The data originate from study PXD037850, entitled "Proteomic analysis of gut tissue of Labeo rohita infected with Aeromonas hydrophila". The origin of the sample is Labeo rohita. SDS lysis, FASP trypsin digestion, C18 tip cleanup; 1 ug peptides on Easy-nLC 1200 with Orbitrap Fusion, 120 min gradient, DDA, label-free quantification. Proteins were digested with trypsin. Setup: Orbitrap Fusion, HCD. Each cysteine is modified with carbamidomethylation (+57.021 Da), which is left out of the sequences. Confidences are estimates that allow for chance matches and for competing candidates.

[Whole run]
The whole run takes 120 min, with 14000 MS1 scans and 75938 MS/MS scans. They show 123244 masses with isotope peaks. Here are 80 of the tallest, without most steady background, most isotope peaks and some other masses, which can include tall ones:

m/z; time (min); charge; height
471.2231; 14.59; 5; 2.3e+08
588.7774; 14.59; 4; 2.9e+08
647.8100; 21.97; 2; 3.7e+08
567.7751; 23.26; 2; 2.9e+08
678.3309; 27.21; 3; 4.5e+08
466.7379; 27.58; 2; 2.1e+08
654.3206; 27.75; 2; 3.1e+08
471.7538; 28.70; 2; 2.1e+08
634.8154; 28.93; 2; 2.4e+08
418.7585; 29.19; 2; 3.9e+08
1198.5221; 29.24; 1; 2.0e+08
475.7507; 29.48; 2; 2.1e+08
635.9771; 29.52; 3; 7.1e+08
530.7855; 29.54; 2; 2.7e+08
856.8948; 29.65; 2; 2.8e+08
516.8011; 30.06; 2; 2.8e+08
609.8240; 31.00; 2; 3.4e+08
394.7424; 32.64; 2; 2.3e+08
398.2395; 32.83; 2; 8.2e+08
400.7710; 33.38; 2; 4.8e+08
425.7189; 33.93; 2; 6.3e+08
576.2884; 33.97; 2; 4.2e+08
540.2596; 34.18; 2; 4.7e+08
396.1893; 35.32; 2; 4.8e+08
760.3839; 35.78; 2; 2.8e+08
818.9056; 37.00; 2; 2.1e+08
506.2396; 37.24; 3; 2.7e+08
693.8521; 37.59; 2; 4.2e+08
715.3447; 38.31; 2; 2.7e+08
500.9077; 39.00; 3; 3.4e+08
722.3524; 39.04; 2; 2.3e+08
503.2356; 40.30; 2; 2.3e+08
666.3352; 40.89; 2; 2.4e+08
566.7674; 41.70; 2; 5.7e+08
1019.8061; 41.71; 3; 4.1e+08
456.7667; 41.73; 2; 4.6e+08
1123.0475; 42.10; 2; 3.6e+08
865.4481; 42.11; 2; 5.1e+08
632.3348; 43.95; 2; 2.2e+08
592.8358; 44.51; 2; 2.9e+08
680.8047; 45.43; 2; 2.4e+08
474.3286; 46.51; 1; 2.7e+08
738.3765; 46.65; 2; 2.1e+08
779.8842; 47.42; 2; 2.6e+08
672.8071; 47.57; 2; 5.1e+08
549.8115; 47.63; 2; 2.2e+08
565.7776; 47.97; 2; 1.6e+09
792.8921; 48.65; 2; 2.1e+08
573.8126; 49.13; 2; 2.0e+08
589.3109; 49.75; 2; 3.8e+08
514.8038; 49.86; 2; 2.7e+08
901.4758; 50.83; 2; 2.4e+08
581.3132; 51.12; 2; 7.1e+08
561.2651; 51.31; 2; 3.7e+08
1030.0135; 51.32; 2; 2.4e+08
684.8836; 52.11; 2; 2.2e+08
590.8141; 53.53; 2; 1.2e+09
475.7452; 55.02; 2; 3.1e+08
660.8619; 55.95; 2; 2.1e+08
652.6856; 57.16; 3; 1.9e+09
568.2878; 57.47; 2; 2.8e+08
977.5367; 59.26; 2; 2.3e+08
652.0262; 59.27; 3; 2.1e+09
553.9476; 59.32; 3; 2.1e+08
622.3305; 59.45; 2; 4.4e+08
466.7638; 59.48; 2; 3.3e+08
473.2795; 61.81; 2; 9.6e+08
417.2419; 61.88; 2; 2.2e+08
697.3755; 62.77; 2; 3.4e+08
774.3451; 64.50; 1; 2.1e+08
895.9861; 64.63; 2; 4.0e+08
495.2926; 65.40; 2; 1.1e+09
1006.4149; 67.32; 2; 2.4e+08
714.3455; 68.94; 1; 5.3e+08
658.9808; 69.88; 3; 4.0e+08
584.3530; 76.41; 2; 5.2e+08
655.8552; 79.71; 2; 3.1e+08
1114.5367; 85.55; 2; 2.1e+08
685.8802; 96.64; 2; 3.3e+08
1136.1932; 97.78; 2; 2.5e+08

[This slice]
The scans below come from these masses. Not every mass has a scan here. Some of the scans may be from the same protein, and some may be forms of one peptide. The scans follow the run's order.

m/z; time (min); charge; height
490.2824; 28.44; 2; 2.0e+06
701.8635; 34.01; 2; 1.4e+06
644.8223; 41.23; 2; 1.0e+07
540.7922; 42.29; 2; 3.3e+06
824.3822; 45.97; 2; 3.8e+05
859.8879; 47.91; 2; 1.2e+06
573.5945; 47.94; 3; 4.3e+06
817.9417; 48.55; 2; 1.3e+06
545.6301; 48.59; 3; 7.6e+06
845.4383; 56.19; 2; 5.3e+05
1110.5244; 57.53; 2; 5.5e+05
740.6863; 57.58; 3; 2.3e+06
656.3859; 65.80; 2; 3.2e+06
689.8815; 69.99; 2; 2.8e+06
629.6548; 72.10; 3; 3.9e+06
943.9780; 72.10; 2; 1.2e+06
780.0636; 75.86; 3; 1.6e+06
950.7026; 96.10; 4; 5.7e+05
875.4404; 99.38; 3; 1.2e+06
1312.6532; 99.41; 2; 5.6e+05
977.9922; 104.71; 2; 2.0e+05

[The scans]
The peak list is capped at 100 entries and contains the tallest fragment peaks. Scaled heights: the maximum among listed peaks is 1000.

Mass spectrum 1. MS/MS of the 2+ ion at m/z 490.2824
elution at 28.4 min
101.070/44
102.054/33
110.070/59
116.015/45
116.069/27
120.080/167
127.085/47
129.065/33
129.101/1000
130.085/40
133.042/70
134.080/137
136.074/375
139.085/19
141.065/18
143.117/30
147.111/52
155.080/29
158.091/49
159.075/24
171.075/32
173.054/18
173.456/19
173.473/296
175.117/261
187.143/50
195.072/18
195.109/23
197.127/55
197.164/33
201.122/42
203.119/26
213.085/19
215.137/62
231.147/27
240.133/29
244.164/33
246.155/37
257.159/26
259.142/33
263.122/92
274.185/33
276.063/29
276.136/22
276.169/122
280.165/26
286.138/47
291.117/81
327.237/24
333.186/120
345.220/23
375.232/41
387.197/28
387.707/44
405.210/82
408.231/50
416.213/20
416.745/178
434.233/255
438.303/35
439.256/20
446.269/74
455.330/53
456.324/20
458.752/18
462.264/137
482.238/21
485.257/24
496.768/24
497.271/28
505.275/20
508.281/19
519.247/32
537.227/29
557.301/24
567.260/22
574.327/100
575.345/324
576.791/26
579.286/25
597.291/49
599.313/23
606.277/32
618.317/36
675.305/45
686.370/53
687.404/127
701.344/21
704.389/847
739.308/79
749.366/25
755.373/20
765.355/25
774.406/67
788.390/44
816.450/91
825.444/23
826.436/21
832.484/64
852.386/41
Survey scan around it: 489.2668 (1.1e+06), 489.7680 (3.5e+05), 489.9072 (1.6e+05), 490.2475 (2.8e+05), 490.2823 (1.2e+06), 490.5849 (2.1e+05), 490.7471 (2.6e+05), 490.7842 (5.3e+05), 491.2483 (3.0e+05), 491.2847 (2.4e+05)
Explained peaks: 175.117 is y1+ +R, 274.185 is y2+ +V, 375.232 is y3+ +T, 462.264 is y4+ +S, 575.345 is y5+ +L, 704.389 is y6+ +E, 832.484 is y7+ +K, 416.745 is y7++, 276.169 is b2+ +FK, 405.210 is b3+ +E, 158.091 is y1-NH3+, 257.159 is y2-NH3+, 408.231 is y7-NH3++, 259.142 is b2-NH3+, 387.197 is b3-H2O+, 102.054 is immonium E, 120.080 is immonium F
ID: FKELSTVR
Reliability: 99%
Protein: Spectrin alpha chain, non-erythrocytic 1 (ROHU_029382, A0A498LWN5)

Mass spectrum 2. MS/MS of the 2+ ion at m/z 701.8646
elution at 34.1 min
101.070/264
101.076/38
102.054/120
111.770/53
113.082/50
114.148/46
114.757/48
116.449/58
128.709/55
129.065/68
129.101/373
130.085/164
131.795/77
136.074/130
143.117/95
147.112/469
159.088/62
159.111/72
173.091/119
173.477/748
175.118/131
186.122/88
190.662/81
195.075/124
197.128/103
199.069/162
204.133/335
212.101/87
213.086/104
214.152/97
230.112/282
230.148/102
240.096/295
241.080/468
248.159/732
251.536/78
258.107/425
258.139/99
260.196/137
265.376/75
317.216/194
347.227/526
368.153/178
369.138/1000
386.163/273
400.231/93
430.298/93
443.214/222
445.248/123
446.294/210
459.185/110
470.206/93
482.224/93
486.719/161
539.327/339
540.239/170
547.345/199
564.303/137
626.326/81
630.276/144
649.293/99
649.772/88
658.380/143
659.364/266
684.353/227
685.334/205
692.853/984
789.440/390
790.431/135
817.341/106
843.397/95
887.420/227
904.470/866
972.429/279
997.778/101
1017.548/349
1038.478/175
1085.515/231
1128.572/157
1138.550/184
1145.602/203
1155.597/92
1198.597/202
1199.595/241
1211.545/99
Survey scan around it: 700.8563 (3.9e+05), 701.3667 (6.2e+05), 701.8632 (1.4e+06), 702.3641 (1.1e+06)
Explained peaks: 147.112 is y1+ +K, 248.159 is y2+ +T, 347.227 is y3+ +V, 446.294 is y4+ +V, 547.345 is y5+ +T, 789.440 is y7+ +NQ, 904.470 is y8+ +D, 1017.548 is y9+ +I, 1145.602 is y10+ +Q, 258.107 is b2+ +QE, 386.163 is b3+ +Q, 129.101 is y1-H2O+, 130.085 is y1-NH3+, 230.148 is y2-H2O+, 658.380 is y6-NH3+, 1128.572 is y10-NH3+, 564.303 is y10-H2O++, 240.096 is b2-H2O+, 241.080 is b2-NH3+, 368.153 is b3-H2O+, 369.138 is b3-NH3+, 482.224 is b4-NH3+, 1038.478 is b9-H2O+, 101.070 is a1+, 230.112 is a2+, 692.853 is precursor-H2O++, 102.054 is immonium E
ID: QEQIDNQTVVTK
Reliability: 99%
Protein: Spectrin alpha chain, non-erythrocytic 1 (ROHU_029382, A0A498LWN5)

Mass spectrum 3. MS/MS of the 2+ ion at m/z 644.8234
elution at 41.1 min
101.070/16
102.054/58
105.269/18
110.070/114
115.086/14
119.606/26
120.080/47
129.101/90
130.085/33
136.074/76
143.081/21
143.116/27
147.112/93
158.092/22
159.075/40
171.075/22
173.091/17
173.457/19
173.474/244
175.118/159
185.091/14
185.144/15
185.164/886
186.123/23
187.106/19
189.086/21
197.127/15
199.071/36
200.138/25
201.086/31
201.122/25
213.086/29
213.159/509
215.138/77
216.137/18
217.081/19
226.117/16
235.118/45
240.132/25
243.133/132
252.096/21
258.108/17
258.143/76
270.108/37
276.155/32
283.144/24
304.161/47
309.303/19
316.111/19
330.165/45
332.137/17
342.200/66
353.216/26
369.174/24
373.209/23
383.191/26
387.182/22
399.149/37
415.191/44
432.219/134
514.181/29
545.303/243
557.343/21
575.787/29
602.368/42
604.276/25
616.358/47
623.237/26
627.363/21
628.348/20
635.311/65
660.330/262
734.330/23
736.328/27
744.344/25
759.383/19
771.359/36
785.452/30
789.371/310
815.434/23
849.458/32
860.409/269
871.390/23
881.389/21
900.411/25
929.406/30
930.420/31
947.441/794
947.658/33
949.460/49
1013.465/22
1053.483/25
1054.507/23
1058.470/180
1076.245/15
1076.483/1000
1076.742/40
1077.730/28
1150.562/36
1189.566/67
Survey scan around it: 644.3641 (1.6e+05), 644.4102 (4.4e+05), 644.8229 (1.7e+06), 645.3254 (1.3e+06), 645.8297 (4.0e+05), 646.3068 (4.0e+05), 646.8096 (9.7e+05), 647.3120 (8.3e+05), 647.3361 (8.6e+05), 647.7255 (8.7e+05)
Explained peaks: 175.118 is y1+ +R, 304.161 is y2+ +E, 432.219 is y3+ +Q, 545.303 is y4+ +I, 660.330 is y5+ +D, 789.371 is y6+ +E, 860.409 is y7+ +A, 947.441 is y8+ +S, 1076.483 is y9+ +E, 1189.566 is y10+ +L, 213.159 is b2+ +VL, 342.200 is b3+ +E, 744.344 is b7+, 158.092 is y1-NH3+, 415.191 is y3-NH3+, 771.359 is y6-H2O+, 930.420 is y8-NH3+, 1058.470 is y9-H2O+, 185.164 is a2+, 159.075 is internal-SA, 173.091 is internal-AE-CO, 189.086 is internal-ES-CO, 199.071 is internal-ES-H2O, 201.086 is internal-AE, 215.138 is internal-LE-CO, 217.081 is internal-ES, 243.133 is internal-LE, 258.108 is internal-QE, 316.111 is internal-AED, 330.165 is internal-LES, 101.070 is immonium Q, 102.054 is immonium E
ID: VLESAEDIQER
Reliability: 99%
Protein: Spectrin alpha chain, non-erythrocytic 1 (ROHU_029382, A0A498LWN5)

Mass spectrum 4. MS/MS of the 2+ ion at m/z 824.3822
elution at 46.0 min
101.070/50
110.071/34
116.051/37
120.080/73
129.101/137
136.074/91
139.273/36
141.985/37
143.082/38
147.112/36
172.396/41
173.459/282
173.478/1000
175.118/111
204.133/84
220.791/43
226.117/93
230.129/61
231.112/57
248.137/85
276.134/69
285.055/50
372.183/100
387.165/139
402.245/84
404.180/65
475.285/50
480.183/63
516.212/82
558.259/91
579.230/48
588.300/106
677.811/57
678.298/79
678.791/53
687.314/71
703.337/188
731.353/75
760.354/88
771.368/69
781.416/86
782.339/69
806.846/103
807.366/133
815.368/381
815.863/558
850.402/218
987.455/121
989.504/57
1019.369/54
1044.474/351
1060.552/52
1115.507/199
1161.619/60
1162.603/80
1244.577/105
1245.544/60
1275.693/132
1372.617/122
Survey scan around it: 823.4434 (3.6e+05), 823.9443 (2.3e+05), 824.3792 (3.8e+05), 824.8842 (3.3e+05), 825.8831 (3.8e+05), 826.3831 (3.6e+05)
Explained peaks: 175.118 is y1+ +R, 402.245 is y3+ +NI, 588.300 is y5+ +AD, 703.337 is y6+ +D, 850.402 is y7+ +F, 987.455 is y8+ +H, 1044.474 is y9+ +G, 1115.507 is y10+ +A, 558.259 is y10++, 1244.577 is y11+ +E, 1372.617 is y12+ +Q, 760.354 is y13++ +F, 276.134 is b2+ +QF, 677.811 is y12-H2O++, 678.298 is y12-NH3++, 387.165 is b3-NH3+, 516.212 is b4-NH3+, 101.070 is a1+, 248.137 is a2+, 815.368 is precursor-H2O++, 815.863 is precursor-NH3++, 110.071 is immonium H, 120.080 is immonium F
ID: QFQEAGHFDADNIR
Reliability: 99%
Protein: Spectrin alpha chain, non-erythrocytic 1 (ROHU_029382, A0A498LWN5)

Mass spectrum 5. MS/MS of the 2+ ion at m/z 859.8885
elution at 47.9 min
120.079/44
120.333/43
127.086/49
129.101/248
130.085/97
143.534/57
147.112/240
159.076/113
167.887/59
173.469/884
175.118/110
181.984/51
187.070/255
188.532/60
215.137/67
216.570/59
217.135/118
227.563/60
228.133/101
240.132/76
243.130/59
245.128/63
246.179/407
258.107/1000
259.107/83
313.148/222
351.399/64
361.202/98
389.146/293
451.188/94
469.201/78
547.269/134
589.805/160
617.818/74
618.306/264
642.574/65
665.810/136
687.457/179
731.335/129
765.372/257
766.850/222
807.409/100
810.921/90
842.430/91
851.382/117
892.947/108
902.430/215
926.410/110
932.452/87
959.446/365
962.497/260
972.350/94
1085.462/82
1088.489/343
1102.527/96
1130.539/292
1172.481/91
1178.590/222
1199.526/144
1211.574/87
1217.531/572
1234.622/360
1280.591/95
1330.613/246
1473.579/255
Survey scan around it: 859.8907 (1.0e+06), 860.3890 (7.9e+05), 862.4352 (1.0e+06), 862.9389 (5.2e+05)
Explained peaks: 147.112 is y1+ +K, 246.179 is y2+ +V, 361.202 is y3+ +D, 547.269 is y5+ +GE, 618.306 is y6+ +A, 765.372 is y7+ +F, 902.430 is y8+ +H, 959.446 is y9+ +G, 1088.489 is y10+ +E, 1217.531 is y11+ +E, 1330.613 is y12+ +I, 665.810 is y12++, 731.335 is y13++ +M, 766.850 is y14++ +A, 187.070 is b2+ +GE, 258.107 is b3+ +A, 389.146 is b4+ +M, 1172.481 is b11+, 1473.579 is b14+ +GED, 129.101 is y1-H2O+, 130.085 is y1-NH3+, 1199.526 is y11-H2O+, 159.076 is a2+, 215.137 is internal-IE-CO, 217.135 is internal-MI-CO, 243.130 is internal-IE, 245.128 is internal-MI, 120.079 is immonium F
ID: GEAMIEEGHFAGEDVK
Reliability: 99%
Protein: Spectrin alpha chain, non-erythrocytic 1 (ROHU_029382, A0A498LWN5)

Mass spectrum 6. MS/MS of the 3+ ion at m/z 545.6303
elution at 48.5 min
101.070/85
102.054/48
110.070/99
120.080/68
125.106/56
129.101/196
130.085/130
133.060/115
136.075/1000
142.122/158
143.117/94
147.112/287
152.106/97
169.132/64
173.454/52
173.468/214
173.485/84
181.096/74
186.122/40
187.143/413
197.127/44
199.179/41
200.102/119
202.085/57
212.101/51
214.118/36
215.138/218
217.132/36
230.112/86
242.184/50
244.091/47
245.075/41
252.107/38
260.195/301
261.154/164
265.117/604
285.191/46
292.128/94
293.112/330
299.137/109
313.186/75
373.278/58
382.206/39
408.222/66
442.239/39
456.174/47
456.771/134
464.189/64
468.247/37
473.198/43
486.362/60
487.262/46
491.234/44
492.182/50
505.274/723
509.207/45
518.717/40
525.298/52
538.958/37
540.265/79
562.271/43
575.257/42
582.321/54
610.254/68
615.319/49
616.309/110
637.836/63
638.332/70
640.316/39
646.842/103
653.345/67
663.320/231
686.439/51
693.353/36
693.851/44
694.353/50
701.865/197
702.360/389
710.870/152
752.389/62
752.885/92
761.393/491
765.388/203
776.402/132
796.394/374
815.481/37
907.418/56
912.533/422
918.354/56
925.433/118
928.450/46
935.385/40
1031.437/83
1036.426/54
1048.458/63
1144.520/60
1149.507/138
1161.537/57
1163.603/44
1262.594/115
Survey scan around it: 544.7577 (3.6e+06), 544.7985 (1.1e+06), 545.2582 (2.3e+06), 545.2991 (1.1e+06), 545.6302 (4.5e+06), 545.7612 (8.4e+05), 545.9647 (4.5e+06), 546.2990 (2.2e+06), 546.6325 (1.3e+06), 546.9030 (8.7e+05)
Explained peaks: 147.112 is y1+ +K, 260.195 is y2+ +L, 373.278 is y3+ +I, 187.143 is y3++, 486.362 is y4+ +L, 686.439 is y6+ +AE, 815.481 is y7+ +E, 912.533 is y8+ +P, 456.771 is y8++, 525.298 is y9++ +H, 582.321 is y10++ +N, 646.842 is y11++ +E, 710.870 is y12++ +Q, 761.393 is y13++ +T, 215.138 is b2+ +LT, 1149.507 is b10+, 575.257 is b10++, 1262.594 is b11+ +L, 129.101 is y1-H2O+, 130.085 is y1-NH3+, 242.184 is y2-H2O+, 637.836 is y11-H2O++, 638.332 is y11-NH3++, 701.865 is y12-H2O++, 702.360 is y12-NH3++, 752.389 is y13-H2O++, 752.885 is y13-NH3++, 197.127 is b2-H2O+, 473.198 is internal-TQEN, 509.207 is internal-QENH, 540.265 is internal-PEAEL, 653.345 is internal-PEAELI, 101.070 is immonium Q, 102.054 is immonium E, 110.070 is immonium H
ID: LTQENHPEAELILK
Reliability: 99%
Protein: Spectrin alpha chain, non-erythrocytic 1 (ROHU_029382, A0A498LWN5)

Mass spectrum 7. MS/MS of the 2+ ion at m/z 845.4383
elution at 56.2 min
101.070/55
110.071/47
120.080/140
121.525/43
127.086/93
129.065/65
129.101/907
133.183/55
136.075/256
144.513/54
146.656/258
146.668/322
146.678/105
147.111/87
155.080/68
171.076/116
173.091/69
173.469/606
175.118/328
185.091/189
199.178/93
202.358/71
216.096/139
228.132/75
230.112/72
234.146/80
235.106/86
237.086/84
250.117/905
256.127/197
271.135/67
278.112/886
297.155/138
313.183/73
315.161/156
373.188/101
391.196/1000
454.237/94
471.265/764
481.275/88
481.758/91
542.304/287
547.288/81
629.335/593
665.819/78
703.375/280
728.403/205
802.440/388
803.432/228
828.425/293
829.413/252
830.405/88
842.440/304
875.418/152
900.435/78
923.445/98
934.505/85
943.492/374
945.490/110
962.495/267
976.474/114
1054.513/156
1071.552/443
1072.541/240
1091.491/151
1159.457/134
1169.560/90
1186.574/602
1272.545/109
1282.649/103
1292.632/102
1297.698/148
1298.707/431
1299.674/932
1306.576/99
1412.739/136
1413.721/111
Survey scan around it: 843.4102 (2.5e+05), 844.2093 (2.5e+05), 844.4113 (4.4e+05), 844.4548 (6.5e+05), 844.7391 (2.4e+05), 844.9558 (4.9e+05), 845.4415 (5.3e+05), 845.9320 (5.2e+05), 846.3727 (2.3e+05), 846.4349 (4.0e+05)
Explained peaks: 175.118 is y1+ +R, 471.265 is y4+ +PAQ, 542.304 is y5+ +A, 629.335 is y6+ +S, 728.403 is y7+ +V, 842.440 is y8+ +N, 943.492 is y9+ +T, 1071.552 is y10+ +Q, 1186.574 is y11+ +D, 1299.674 is y12+ +L, 1412.739 is y13+ +I, 278.112 is b2+ +NY, 391.196 is b3+ +I, 454.237 is y4-NH3+, 1054.513 is y10-NH3+, 1169.560 is y11-NH3+, 373.188 is b3-H2O+, 830.405 is b7-H2O+, 250.117 is a2+, 216.096 is internal-TN, 230.112 is internal-QT, 256.127 is internal-SAP, 297.155 is internal-PAQ, 101.070 is immonium Q, 136.075 is immonium Y
ID: NYILDQTNVSAPAQR
Reliability: 90%
Protein: Heterogeneous nuclear ribonucleoprotein U (H4Q32_014949, A0ABQ8LN69)

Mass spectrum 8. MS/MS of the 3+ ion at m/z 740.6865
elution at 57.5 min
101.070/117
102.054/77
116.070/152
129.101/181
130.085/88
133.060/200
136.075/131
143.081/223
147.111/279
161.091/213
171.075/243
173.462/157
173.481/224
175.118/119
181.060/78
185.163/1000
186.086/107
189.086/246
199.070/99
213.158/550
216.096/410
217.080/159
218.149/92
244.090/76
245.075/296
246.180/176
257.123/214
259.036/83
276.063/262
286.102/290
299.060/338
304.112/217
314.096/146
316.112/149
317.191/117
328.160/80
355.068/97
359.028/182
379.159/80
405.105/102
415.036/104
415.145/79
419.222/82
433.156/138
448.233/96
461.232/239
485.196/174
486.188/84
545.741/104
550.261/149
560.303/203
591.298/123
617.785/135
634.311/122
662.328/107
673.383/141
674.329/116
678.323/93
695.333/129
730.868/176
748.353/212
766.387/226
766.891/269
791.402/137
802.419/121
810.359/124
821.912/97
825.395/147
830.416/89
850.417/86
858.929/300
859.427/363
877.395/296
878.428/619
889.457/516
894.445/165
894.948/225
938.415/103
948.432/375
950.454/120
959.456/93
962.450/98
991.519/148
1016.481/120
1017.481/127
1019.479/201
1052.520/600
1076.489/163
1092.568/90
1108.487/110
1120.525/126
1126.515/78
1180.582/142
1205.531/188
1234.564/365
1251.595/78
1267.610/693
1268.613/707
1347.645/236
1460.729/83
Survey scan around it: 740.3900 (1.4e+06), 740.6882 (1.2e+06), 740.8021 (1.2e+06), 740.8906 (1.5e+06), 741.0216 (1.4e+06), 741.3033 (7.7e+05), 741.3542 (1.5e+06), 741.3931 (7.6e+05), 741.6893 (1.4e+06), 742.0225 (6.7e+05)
Explained peaks: 147.111 is y1+ +K, 246.180 is y2+ +V, 591.298 is y5+ +SEE, 662.328 is y6+ +A, 825.395 is y7+ +Y, 962.450 is y8+ +H, 1019.479 is y9+ +G, 1120.525 is y10+ +T, 1234.564 is y11+ +N, 617.785 is y11++, 1347.645 is y12+ +L, 674.329 is y12++, 1460.729 is y13+ +L, 730.868 is y13++, 766.387 is y14++ +A, 830.416 is y15++ +Q, 858.929 is y16++ +G, 894.445 is y17++ +A, 1016.481 is y19++ +DE, 189.086 is b2+ +ST, 304.112 is b3+ +D, 433.156 is b4+ +E, 129.101 is y1-H2O+, 130.085 is y1-NH3+, 821.912 is y15-NH3++, 850.417 is y16-NH3++, 950.454 is y18-NH3++, 171.075 is b2-H2O+, 286.102 is b3-H2O+, 415.145 is b4-H2O+, 161.091 is a2+, 257.123 is internal-AGQ, 316.112 is internal-DEA, 328.160 is internal-AGQA, 101.070 is immonium Q, 102.054 is immonium E, 136.075 is immonium Y, 766.891 is y14++ isotope, 859.427 is y16++ isotope, 894.948 is y17++ isotope
ID: STDEAGQALLNTGHYASEEVK
Reliability: 99%
Protein: Spectrin alpha chain, non-erythrocytic 1 (ROHU_029382, A0A498LWN5)
Likely interfering peptide: IVSQYSELVNEAK, 2+, precursor 740.39. Ions: 213.158 is b2+, 218.149 is y2+, 461.232 is y4+, 560.303 is y5+, 673.383 is y6+, 889.457 is y8+, 1052.520 is y9+, 1180.582 is y10+, 1267.610 is y11+

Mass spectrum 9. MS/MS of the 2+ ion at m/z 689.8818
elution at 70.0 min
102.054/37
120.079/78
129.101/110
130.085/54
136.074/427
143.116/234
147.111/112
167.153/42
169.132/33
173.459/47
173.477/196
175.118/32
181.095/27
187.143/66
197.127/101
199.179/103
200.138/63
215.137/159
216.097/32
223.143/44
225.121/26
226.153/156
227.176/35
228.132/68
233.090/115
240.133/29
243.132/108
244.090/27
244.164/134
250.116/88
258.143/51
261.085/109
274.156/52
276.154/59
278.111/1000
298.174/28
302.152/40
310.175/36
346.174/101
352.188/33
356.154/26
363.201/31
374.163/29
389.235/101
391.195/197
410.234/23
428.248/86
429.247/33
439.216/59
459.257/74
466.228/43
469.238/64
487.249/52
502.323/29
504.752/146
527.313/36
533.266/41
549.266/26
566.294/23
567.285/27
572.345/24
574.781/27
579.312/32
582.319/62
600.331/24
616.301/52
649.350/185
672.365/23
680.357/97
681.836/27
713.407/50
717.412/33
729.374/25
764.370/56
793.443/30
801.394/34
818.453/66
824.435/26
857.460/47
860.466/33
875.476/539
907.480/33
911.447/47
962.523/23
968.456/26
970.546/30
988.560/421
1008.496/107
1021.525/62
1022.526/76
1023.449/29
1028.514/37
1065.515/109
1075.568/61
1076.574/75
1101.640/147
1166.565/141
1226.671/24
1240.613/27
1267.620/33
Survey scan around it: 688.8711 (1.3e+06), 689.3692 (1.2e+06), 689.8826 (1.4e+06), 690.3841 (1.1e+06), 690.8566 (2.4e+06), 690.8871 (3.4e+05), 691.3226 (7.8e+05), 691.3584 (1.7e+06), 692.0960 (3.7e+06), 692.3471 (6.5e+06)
Explained peaks: 147.111 is y1+ +K, 276.154 is y2+ +E, 389.235 is y3+ +L, 502.323 is y4+ +I, 717.412 is y6+ +NT, 818.453 is y7+ +T, 875.476 is y8+ +G, 988.560 is y9+ +L, 1101.640 is y10+ +I, 278.111 is b2+ +YN, 391.195 is b3+ +I, 129.101 is y1-H2O+, 130.085 is y1-NH3+, 258.143 is y2-H2O+, 857.460 is y8-H2O+, 970.546 is y9-H2O+, 261.085 is b2-NH3+, 374.163 is b3-NH3+, 487.249 is b4-NH3+, 250.116 is a2+, 363.201 is a3+, 187.143 is internal-TI-CO, 197.127 is internal-TI-H2O, 199.179 is internal-IL-CO, 200.138 is internal-NI-CO, 215.137 is internal-TI, 216.097 is internal-TN, 225.121 is internal-LE-H2O, 227.176 is internal-IL, 228.132 is internal-NI, 243.132 is internal-LE, 102.054 is immonium E, 136.074 is immonium Y
ID: YNILGTNTILEK
Reliability: 70%
Also possible: YNILGTNTIIEK 30%
Mass alone cannot separate the I and L versions.
Protein: Heterogeneous nuclear ribonucleoprotein U (H4Q32_014949, A0ABQ8LN69)

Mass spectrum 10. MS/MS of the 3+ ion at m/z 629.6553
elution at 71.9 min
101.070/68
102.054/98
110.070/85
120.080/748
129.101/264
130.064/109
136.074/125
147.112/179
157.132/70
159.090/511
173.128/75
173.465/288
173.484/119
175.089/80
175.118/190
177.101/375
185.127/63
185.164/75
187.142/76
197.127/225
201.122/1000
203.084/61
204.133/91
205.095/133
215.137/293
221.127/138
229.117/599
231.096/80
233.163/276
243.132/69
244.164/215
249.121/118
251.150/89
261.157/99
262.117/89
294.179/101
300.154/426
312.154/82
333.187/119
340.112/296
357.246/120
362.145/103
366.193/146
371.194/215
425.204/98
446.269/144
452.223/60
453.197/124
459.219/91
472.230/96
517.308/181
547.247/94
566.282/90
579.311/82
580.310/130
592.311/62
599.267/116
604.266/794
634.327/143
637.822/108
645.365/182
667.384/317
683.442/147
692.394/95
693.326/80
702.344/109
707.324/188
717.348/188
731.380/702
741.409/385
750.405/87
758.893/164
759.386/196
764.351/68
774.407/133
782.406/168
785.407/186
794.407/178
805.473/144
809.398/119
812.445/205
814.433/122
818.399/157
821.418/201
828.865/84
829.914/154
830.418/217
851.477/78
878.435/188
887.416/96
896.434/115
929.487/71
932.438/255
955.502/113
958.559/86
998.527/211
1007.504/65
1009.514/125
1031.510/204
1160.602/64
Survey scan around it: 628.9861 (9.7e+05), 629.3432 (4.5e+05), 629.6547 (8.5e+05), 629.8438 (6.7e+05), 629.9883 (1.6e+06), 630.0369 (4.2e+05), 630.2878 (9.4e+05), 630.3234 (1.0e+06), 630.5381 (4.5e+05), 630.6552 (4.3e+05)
Explained peaks: 175.118 is y1+ +R, 547.247 is y5+, 604.266 is y6+ +G, 717.348 is y7+ +L, 818.399 is y8+ +T, 932.438 is y9+ +N, 1031.510 is y10+ +V, 580.310 is y11++ +K, 637.822 is y12++ +D, 702.344 is y13++ +E, 758.893 is y14++ +L, 794.407 is y15++ +A, 829.914 is y16++ +A, 229.117 is b2+ +DL, 300.154 is b3+ +A, 371.194 is b4+ +A, 955.502 is b9+, 693.326 is y13-H2O++, 785.407 is y15-H2O++, 821.418 is y16-NH3++, 201.122 is a2+, 102.054 is immonium E, 830.418 is y16++ isotope
ID: DLAALEDKVNTLGGEADR
Reliability: 99%
Protein: Spectrin alpha chain, non-erythrocytic 1 (ROHU_029382, A0A498LWN5)

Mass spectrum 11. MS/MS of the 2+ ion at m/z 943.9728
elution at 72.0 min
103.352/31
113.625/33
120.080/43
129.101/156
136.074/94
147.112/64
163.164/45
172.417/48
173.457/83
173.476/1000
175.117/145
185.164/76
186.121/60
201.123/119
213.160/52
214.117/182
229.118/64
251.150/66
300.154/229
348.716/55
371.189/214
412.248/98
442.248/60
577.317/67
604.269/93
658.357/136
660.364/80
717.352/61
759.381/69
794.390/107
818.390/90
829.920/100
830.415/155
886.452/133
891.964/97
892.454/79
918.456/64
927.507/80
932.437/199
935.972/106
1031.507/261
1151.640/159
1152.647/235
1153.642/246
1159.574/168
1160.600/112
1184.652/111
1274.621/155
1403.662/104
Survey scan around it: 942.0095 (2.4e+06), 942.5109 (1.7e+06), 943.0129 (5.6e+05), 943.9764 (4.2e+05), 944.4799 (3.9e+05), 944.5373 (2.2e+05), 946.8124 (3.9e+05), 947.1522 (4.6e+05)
The same neutral mass as scan 10, at another charge and at about the same time. The peaks in common include scan 10's y1+, y6+, y7+, y8+, y9+, y10+, y15++ and y16++.
Explained peaks: 175.117 is y1+ +R, 604.269 is y6+, 717.352 is y7+ +L, 818.390 is y8+ +T, 932.437 is y9+ +N, 1031.507 is y10+ +V, 1274.621 is y12+ +DK, 1403.662 is y13+ +E, 794.390 is y15++ +AL, 829.920 is y16++ +A, 886.452 is y17++ +L, 229.118 is b2+ +DL, 300.154 is b3+ +A, 371.189 is b4+ +A, 201.123 is a2+, 830.415 is y16++ isotope
ID: DLAALEDKVNTLGGEADR
Reliability: 99%
Protein: Spectrin alpha chain, non-erythrocytic 1 (ROHU_029382, A0A498LWN5)

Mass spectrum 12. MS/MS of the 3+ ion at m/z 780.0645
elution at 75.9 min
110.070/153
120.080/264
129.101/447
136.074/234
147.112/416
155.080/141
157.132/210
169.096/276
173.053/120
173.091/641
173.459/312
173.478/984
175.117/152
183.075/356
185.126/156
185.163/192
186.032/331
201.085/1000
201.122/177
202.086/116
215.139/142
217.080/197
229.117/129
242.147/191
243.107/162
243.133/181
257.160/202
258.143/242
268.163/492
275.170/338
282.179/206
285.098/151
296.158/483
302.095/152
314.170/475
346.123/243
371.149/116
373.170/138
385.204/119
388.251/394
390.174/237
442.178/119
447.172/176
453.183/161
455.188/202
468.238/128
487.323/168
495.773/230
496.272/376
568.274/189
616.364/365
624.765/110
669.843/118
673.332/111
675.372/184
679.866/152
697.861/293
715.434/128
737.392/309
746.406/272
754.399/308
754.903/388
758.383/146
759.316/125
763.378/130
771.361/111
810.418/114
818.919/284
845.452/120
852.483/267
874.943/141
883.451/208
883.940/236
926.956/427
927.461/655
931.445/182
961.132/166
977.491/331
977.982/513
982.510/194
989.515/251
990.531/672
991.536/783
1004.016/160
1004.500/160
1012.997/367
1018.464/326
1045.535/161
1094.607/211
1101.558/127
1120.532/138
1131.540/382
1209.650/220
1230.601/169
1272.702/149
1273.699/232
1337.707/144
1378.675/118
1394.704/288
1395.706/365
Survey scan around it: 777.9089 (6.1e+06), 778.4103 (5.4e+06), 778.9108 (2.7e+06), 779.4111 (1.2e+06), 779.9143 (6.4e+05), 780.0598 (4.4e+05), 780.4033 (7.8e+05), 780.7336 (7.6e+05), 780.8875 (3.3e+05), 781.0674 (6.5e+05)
Explained peaks: 147.112 is y1+ +K, 275.170 is y2+ +Q, 388.251 is y3+ +L, 487.323 is y4+ +V, 616.364 is y5+ +E, 715.434 is y6+ +V, 852.483 is y7+ +H, 1094.607 is y9+ +LE, 1209.650 is y10+ +D, 1337.707 is y11+ +Q, 1394.704 is y12+ +G, 697.861 is y12++, 754.399 is y13++ +L, 818.919 is y14++ +E, 883.451 is y15++ +E, 926.956 is y16++ +S, 977.491 is y17++ +T, 1012.997 is y18++ +A, 201.085 is b2+ +EA, 314.170 is b3+ +I, 385.204 is b4+ +A, 129.101 is y1-H2O+, 257.160 is y2-H2O+, 258.143 is y2-NH3+, 810.418 is y14-NH3++, 874.943 is y15-NH3++, 1004.016 is y18-H2O++, 1004.500 is y18-NH3++, 183.075 is b2-H2O+, 296.158 is b3-H2O+, 468.238 is b5-H2O+, 173.091 is a2+, 346.123 is internal-SEE, 447.172 is internal-TSEE, 110.070 is immonium H, 202.086 is b2+ isotope, 754.903 is y13++ isotope, 927.461 is y16++ isotope, 1395.706 is y12+ isotope
ID: EAIATSEELGQDLEHVEVLQK
Reliability: 99%
Protein: Spectrin alpha chain, non-erythrocytic 1 (ROHU_029382, A0A498LWN5)

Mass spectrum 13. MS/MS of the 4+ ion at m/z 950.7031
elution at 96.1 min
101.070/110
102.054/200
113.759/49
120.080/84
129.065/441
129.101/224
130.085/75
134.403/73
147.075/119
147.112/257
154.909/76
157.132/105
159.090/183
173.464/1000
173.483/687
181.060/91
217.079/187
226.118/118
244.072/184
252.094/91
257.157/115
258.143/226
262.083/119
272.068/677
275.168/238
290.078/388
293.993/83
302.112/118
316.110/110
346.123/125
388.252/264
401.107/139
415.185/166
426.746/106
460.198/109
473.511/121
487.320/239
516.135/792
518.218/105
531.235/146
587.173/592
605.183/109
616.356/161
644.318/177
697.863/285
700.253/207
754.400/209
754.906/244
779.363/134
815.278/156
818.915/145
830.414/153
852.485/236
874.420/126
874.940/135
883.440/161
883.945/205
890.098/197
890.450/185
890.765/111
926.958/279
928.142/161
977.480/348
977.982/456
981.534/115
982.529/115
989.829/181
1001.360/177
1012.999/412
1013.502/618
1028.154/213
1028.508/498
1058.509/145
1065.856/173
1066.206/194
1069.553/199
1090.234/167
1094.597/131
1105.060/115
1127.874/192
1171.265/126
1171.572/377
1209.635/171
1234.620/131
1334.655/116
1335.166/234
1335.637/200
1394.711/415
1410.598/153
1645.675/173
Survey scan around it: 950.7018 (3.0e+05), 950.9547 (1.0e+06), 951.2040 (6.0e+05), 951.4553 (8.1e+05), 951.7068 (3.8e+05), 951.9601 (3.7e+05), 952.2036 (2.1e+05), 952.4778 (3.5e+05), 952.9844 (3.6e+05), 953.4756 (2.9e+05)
Against scan 12, the neutral mass is about 1461.61 Da heavier. The peaks in common include scan 12's y12+, y12++, y13++, y14++, y15++, y16++, y17++ and y18++.
Explained peaks: 147.112 is y1+ +K, 275.168 is y2+ +Q, 388.252 is y3+ +L, 487.320 is y4+ +V, 616.356 is y5+ +E, 852.485 is y7+ +HV, 426.746 is y7++, 981.534 is y8+ +E, 1094.597 is y9+ +L, 1209.635 is y10+ +D, 1394.711 is y12+ +GQ, 697.863 is y12++, 754.400 is y13++ +L, 818.915 is y14++ +E, 883.440 is y15++ +E, 926.958 is y16++ +S, 977.480 is y17++ +T, 1012.999 is y18++ +A, 1069.553 is y19++ +I, 1105.060 is y20++ +A, 1334.655 is y24++, 890.098 is y24+++, 989.829 is y26+++ +WI, 1028.154 is y27+++ +D, 1065.856 is y28+++ +L, 1127.874 is y30+++ +DA, 290.078 is b2+ +EC, 605.183 is b5+ +EDA, 129.101 is y1-H2O+, 130.085 is y1-NH3+, 257.157 is y2-H2O+, 258.143 is y2-NH3+, 874.940 is y15-NH3++, 272.068 is b2-H2O+, 401.107 is b3-H2O+, 516.135 is b4-H2O+, 587.173 is b5-H2O+, 700.253 is b6-H2O+, 815.278 is b7-H2O+, 1001.360 is b8-H2O+, 1645.675 is b14-NH3+, 102.054 is a1+, 262.083 is a2+, 217.079 is internal-SE, 302.112 is internal-DW, 316.110 is internal-EDA, 346.123 is internal-SEE, 460.198 is internal-SDKE, 101.070 is immonium Q, 159.090 is immonium W, 754.906 is y13++ isotope, 883.945 is y15++ isotope, 977.982 is y17++ isotope, 1013.502 is y18++ isotope, 1335.166 is y24++ isotope
ID: ECEDALDWISDKEAIATSEELGQDLEHVEVLQK
Reliability: 99%
Protein: Spectrin alpha chain, non-erythrocytic 1 (ROHU_029382, A0A498LWN5)

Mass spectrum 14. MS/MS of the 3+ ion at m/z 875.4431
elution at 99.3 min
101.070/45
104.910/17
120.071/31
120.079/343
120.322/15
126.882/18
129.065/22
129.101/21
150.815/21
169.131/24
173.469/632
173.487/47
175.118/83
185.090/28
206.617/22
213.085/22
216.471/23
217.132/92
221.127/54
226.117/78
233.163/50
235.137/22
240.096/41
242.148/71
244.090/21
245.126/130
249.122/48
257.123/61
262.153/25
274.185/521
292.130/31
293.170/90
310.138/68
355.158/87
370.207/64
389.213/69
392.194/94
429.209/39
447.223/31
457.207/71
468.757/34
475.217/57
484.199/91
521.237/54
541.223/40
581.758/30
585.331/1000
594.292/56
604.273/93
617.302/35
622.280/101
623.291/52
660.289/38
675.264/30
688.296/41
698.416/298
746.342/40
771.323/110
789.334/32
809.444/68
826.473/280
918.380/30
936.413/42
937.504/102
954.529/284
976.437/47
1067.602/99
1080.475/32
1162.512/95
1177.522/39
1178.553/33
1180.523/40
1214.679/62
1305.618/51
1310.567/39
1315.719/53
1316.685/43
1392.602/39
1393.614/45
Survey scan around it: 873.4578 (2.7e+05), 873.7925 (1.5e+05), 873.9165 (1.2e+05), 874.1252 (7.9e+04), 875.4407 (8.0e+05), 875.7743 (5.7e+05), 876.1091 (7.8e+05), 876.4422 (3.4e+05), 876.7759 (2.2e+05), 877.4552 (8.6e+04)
Explained peaks: 175.118 is y1+ +R, 274.185 is y2+ +V, 389.213 is y3+ +D, 585.331 is y5+ +PV, 293.170 is y5++, 698.416 is y6+ +I, 826.473 is y7+ +Q, 954.529 is y8+ +Q, 1067.602 is y9+ +L, 1214.679 is y10+ +F, 1315.719 is y11+ +T, 475.217 is b4+, 622.280 is b5+ +F, 976.437 is b8+ +PQE, 1162.512 is b10+ +EG, 809.444 is y7-NH3+, 937.504 is y8-NH3+, 468.757 is y8-H2O++, 213.085 is b2-H2O+, 310.138 is b3-H2O+, 457.207 is b4-H2O+, 604.273 is b5-H2O+, 1392.602 is b12-H2O+, 447.223 is a4+, 594.292 is a5+, 217.132 is internal-PF-CO, 221.127 is internal-FT-CO, 226.117 is internal-PQ, 242.148 is internal-LQ, 245.126 is internal-PF, 249.122 is internal-FT, 257.123 is internal-QQ, 355.158 is internal-PQE, 370.207 is internal-LQQ, 392.194 is internal-PFF, 484.199 is internal-PQEE, 541.223 is internal-PQEEG, 617.302 is internal-PFFPQ, 746.342 is internal-PFFPQE, 101.070 is immonium Q, 120.079 is immonium F, 1393.614 is b12-H2O+ isotope
ID: ETPFFPQEEGFTFLQQIPVDVR
Reliability: 99%
Protein: Heterogeneous nuclear ribonucleoprotein U (H4Q32_014949, A0ABQ8LN69)

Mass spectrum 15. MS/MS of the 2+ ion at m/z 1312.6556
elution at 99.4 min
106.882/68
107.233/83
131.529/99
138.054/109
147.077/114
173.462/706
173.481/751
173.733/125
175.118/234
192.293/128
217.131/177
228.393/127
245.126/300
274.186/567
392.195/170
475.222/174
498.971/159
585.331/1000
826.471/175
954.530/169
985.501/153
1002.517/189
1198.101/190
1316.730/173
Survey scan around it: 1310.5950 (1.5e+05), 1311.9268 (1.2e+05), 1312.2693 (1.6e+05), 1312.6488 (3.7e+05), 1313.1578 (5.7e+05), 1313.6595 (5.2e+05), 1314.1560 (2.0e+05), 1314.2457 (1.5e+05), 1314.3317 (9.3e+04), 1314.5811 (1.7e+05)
Same neutral mass as scan 14, at another charge and at about the same time. Recurring here: that scan's y1+, y2+, y5+, y7+ and y8+.
Explained peaks: 175.118 is y1+ +R, 274.186 is y2+ +V, 585.331 is y5+ +PVD, 826.471 is y7+ +QI, 954.530 is y8+ +Q, 392.195 is internal-PFF
ID: ETPFFPQEEGFTFLQQIPVDVR
Reliability: 90%
Protein: Heterogeneous nuclear ribonucleoprotein U (H4Q32_014949, A0ABQ8LN69)

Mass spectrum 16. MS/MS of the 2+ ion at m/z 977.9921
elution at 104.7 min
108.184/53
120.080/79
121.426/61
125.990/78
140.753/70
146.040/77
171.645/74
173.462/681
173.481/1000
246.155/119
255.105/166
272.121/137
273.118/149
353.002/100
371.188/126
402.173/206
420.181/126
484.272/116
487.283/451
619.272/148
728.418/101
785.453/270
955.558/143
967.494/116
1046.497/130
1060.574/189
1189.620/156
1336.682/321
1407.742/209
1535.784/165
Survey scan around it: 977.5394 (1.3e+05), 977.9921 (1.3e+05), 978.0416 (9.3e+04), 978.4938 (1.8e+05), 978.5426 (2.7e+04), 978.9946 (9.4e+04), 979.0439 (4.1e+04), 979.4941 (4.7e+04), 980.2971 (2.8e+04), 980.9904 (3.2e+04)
Explained peaks: 246.155 is y2+ +AR, 785.453 is y7+, 1060.574 is y9+ +QF, 1189.620 is y10+ +E, 1336.682 is y11+ +F, 1407.742 is y12+ +A, 1535.784 is y13+ +Q, 273.118 is b3+ +(carb)-AGT, 420.181 is b4+ +F, 619.272 is b6+ +QA, 255.105 is b3-H2O+, 402.173 is b4-H2O+, 120.080 is immonium F
ID: (carb)-AGTFQAFEQFGQQLLAR
Reliability: 85%
Protein: Spectrin alpha chain, non-erythrocytic 1 (ROHU_029382, A0A498LWN5)

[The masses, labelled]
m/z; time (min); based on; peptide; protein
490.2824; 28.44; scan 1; FKELSTVR; Spectrin alpha chain, non-erythrocytic 1 (A0A498LWN5)
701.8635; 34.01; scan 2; QEQIDNQTVVTK; Spectrin alpha chain, non-erythrocytic 1 (A0A498LWN5)
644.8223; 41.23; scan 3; VLESAEDIQER; Spectrin alpha chain, non-erythrocytic 1 (A0A498LWN5)
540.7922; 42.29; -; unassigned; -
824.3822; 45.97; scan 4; QFQEAGHFDADNIR; Spectrin alpha chain, non-erythrocytic 1 (A0A498LWN5)
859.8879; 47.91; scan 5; GEAMIEEGHFAGEDVK; Spectrin alpha chain, non-erythrocytic 1 (A0A498LWN5)
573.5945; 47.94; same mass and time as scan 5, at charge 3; GEAMIEEGHFAGEDVK; Spectrin alpha chain, non-erythrocytic 1 (A0A498LWN5)
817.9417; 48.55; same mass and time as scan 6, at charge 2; LTQENHPEAELILK; Spectrin alpha chain, non-erythrocytic 1 (A0A498LWN5)
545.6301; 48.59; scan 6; LTQENHPEAELILK; Spectrin alpha chain, non-erythrocytic 1 (A0A498LWN5)
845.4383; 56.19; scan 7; NYILDQTNVSAPAQR; Heterogeneous nuclear ribonucleoprotein U (A0ABQ8LN69)
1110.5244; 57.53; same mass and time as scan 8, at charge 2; STDEAGQALLNTGHYASEEVK; Spectrin alpha chain, non-erythrocytic 1 (A0A498LWN5)
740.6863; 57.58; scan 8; STDEAGQALLNTGHYASEEVK; Spectrin alpha chain, non-erythrocytic 1 (A0A498LWN5)
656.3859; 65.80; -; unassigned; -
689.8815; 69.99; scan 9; YNILGTNTILEK (I or L uncertain); Heterogeneous nuclear ribonucleoprotein U (A0ABQ8LN69)
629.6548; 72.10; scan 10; DLAALEDKVNTLGGEADR; Spectrin alpha chain, non-erythrocytic 1 (A0A498LWN5)
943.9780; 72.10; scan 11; DLAALEDKVNTLGGEADR; Spectrin alpha chain, non-erythrocytic 1 (A0A498LWN5)
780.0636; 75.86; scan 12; EAIATSEELGQDLEHVEVLQK; Spectrin alpha chain, non-erythrocytic 1 (A0A498LWN5)
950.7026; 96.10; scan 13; ECEDALDWISDKEAIATSEELGQDLEHVEVLQK; Spectrin alpha chain, non-erythrocytic 1 (A0A498LWN5)
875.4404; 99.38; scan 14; ETPFFPQEEGFTFLQQIPVDVR; Heterogeneous nuclear ribonucleoprotein U (A0ABQ8LN69)
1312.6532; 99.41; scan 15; ETPFFPQEEGFTFLQQIPVDVR; Heterogeneous nuclear ribonucleoprotein U (A0ABQ8LN69)
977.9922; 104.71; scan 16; (carb)-AGTFQAFEQFGQQLLAR; Spectrin alpha chain, non-erythrocytic 1 (A0A498LWN5)

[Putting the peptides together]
- Scans 1, 2, 3, 4, 5, 6, 8, 10, 11, 12, 13 and 16: 11 peptides of Spectrin alpha chain, non-erythrocytic 1 (ROHU_029382, A0A498LWN5). These scans cover residues 8-18, 29-36, 157-189, 215-228, 303-320, 419-439, 743-756, 847-862, 1046-1057 and 1356-1372 of its 2430 residues.
- Scans 7, 9, 14 and 15: 3 peptides of Heterogeneous nuclear ribonucleoprotein U (H4Q32_014949, A0ABQ8LN69). These scans cover residues 422-443, 484-495 and 535-549 of its 787 residues.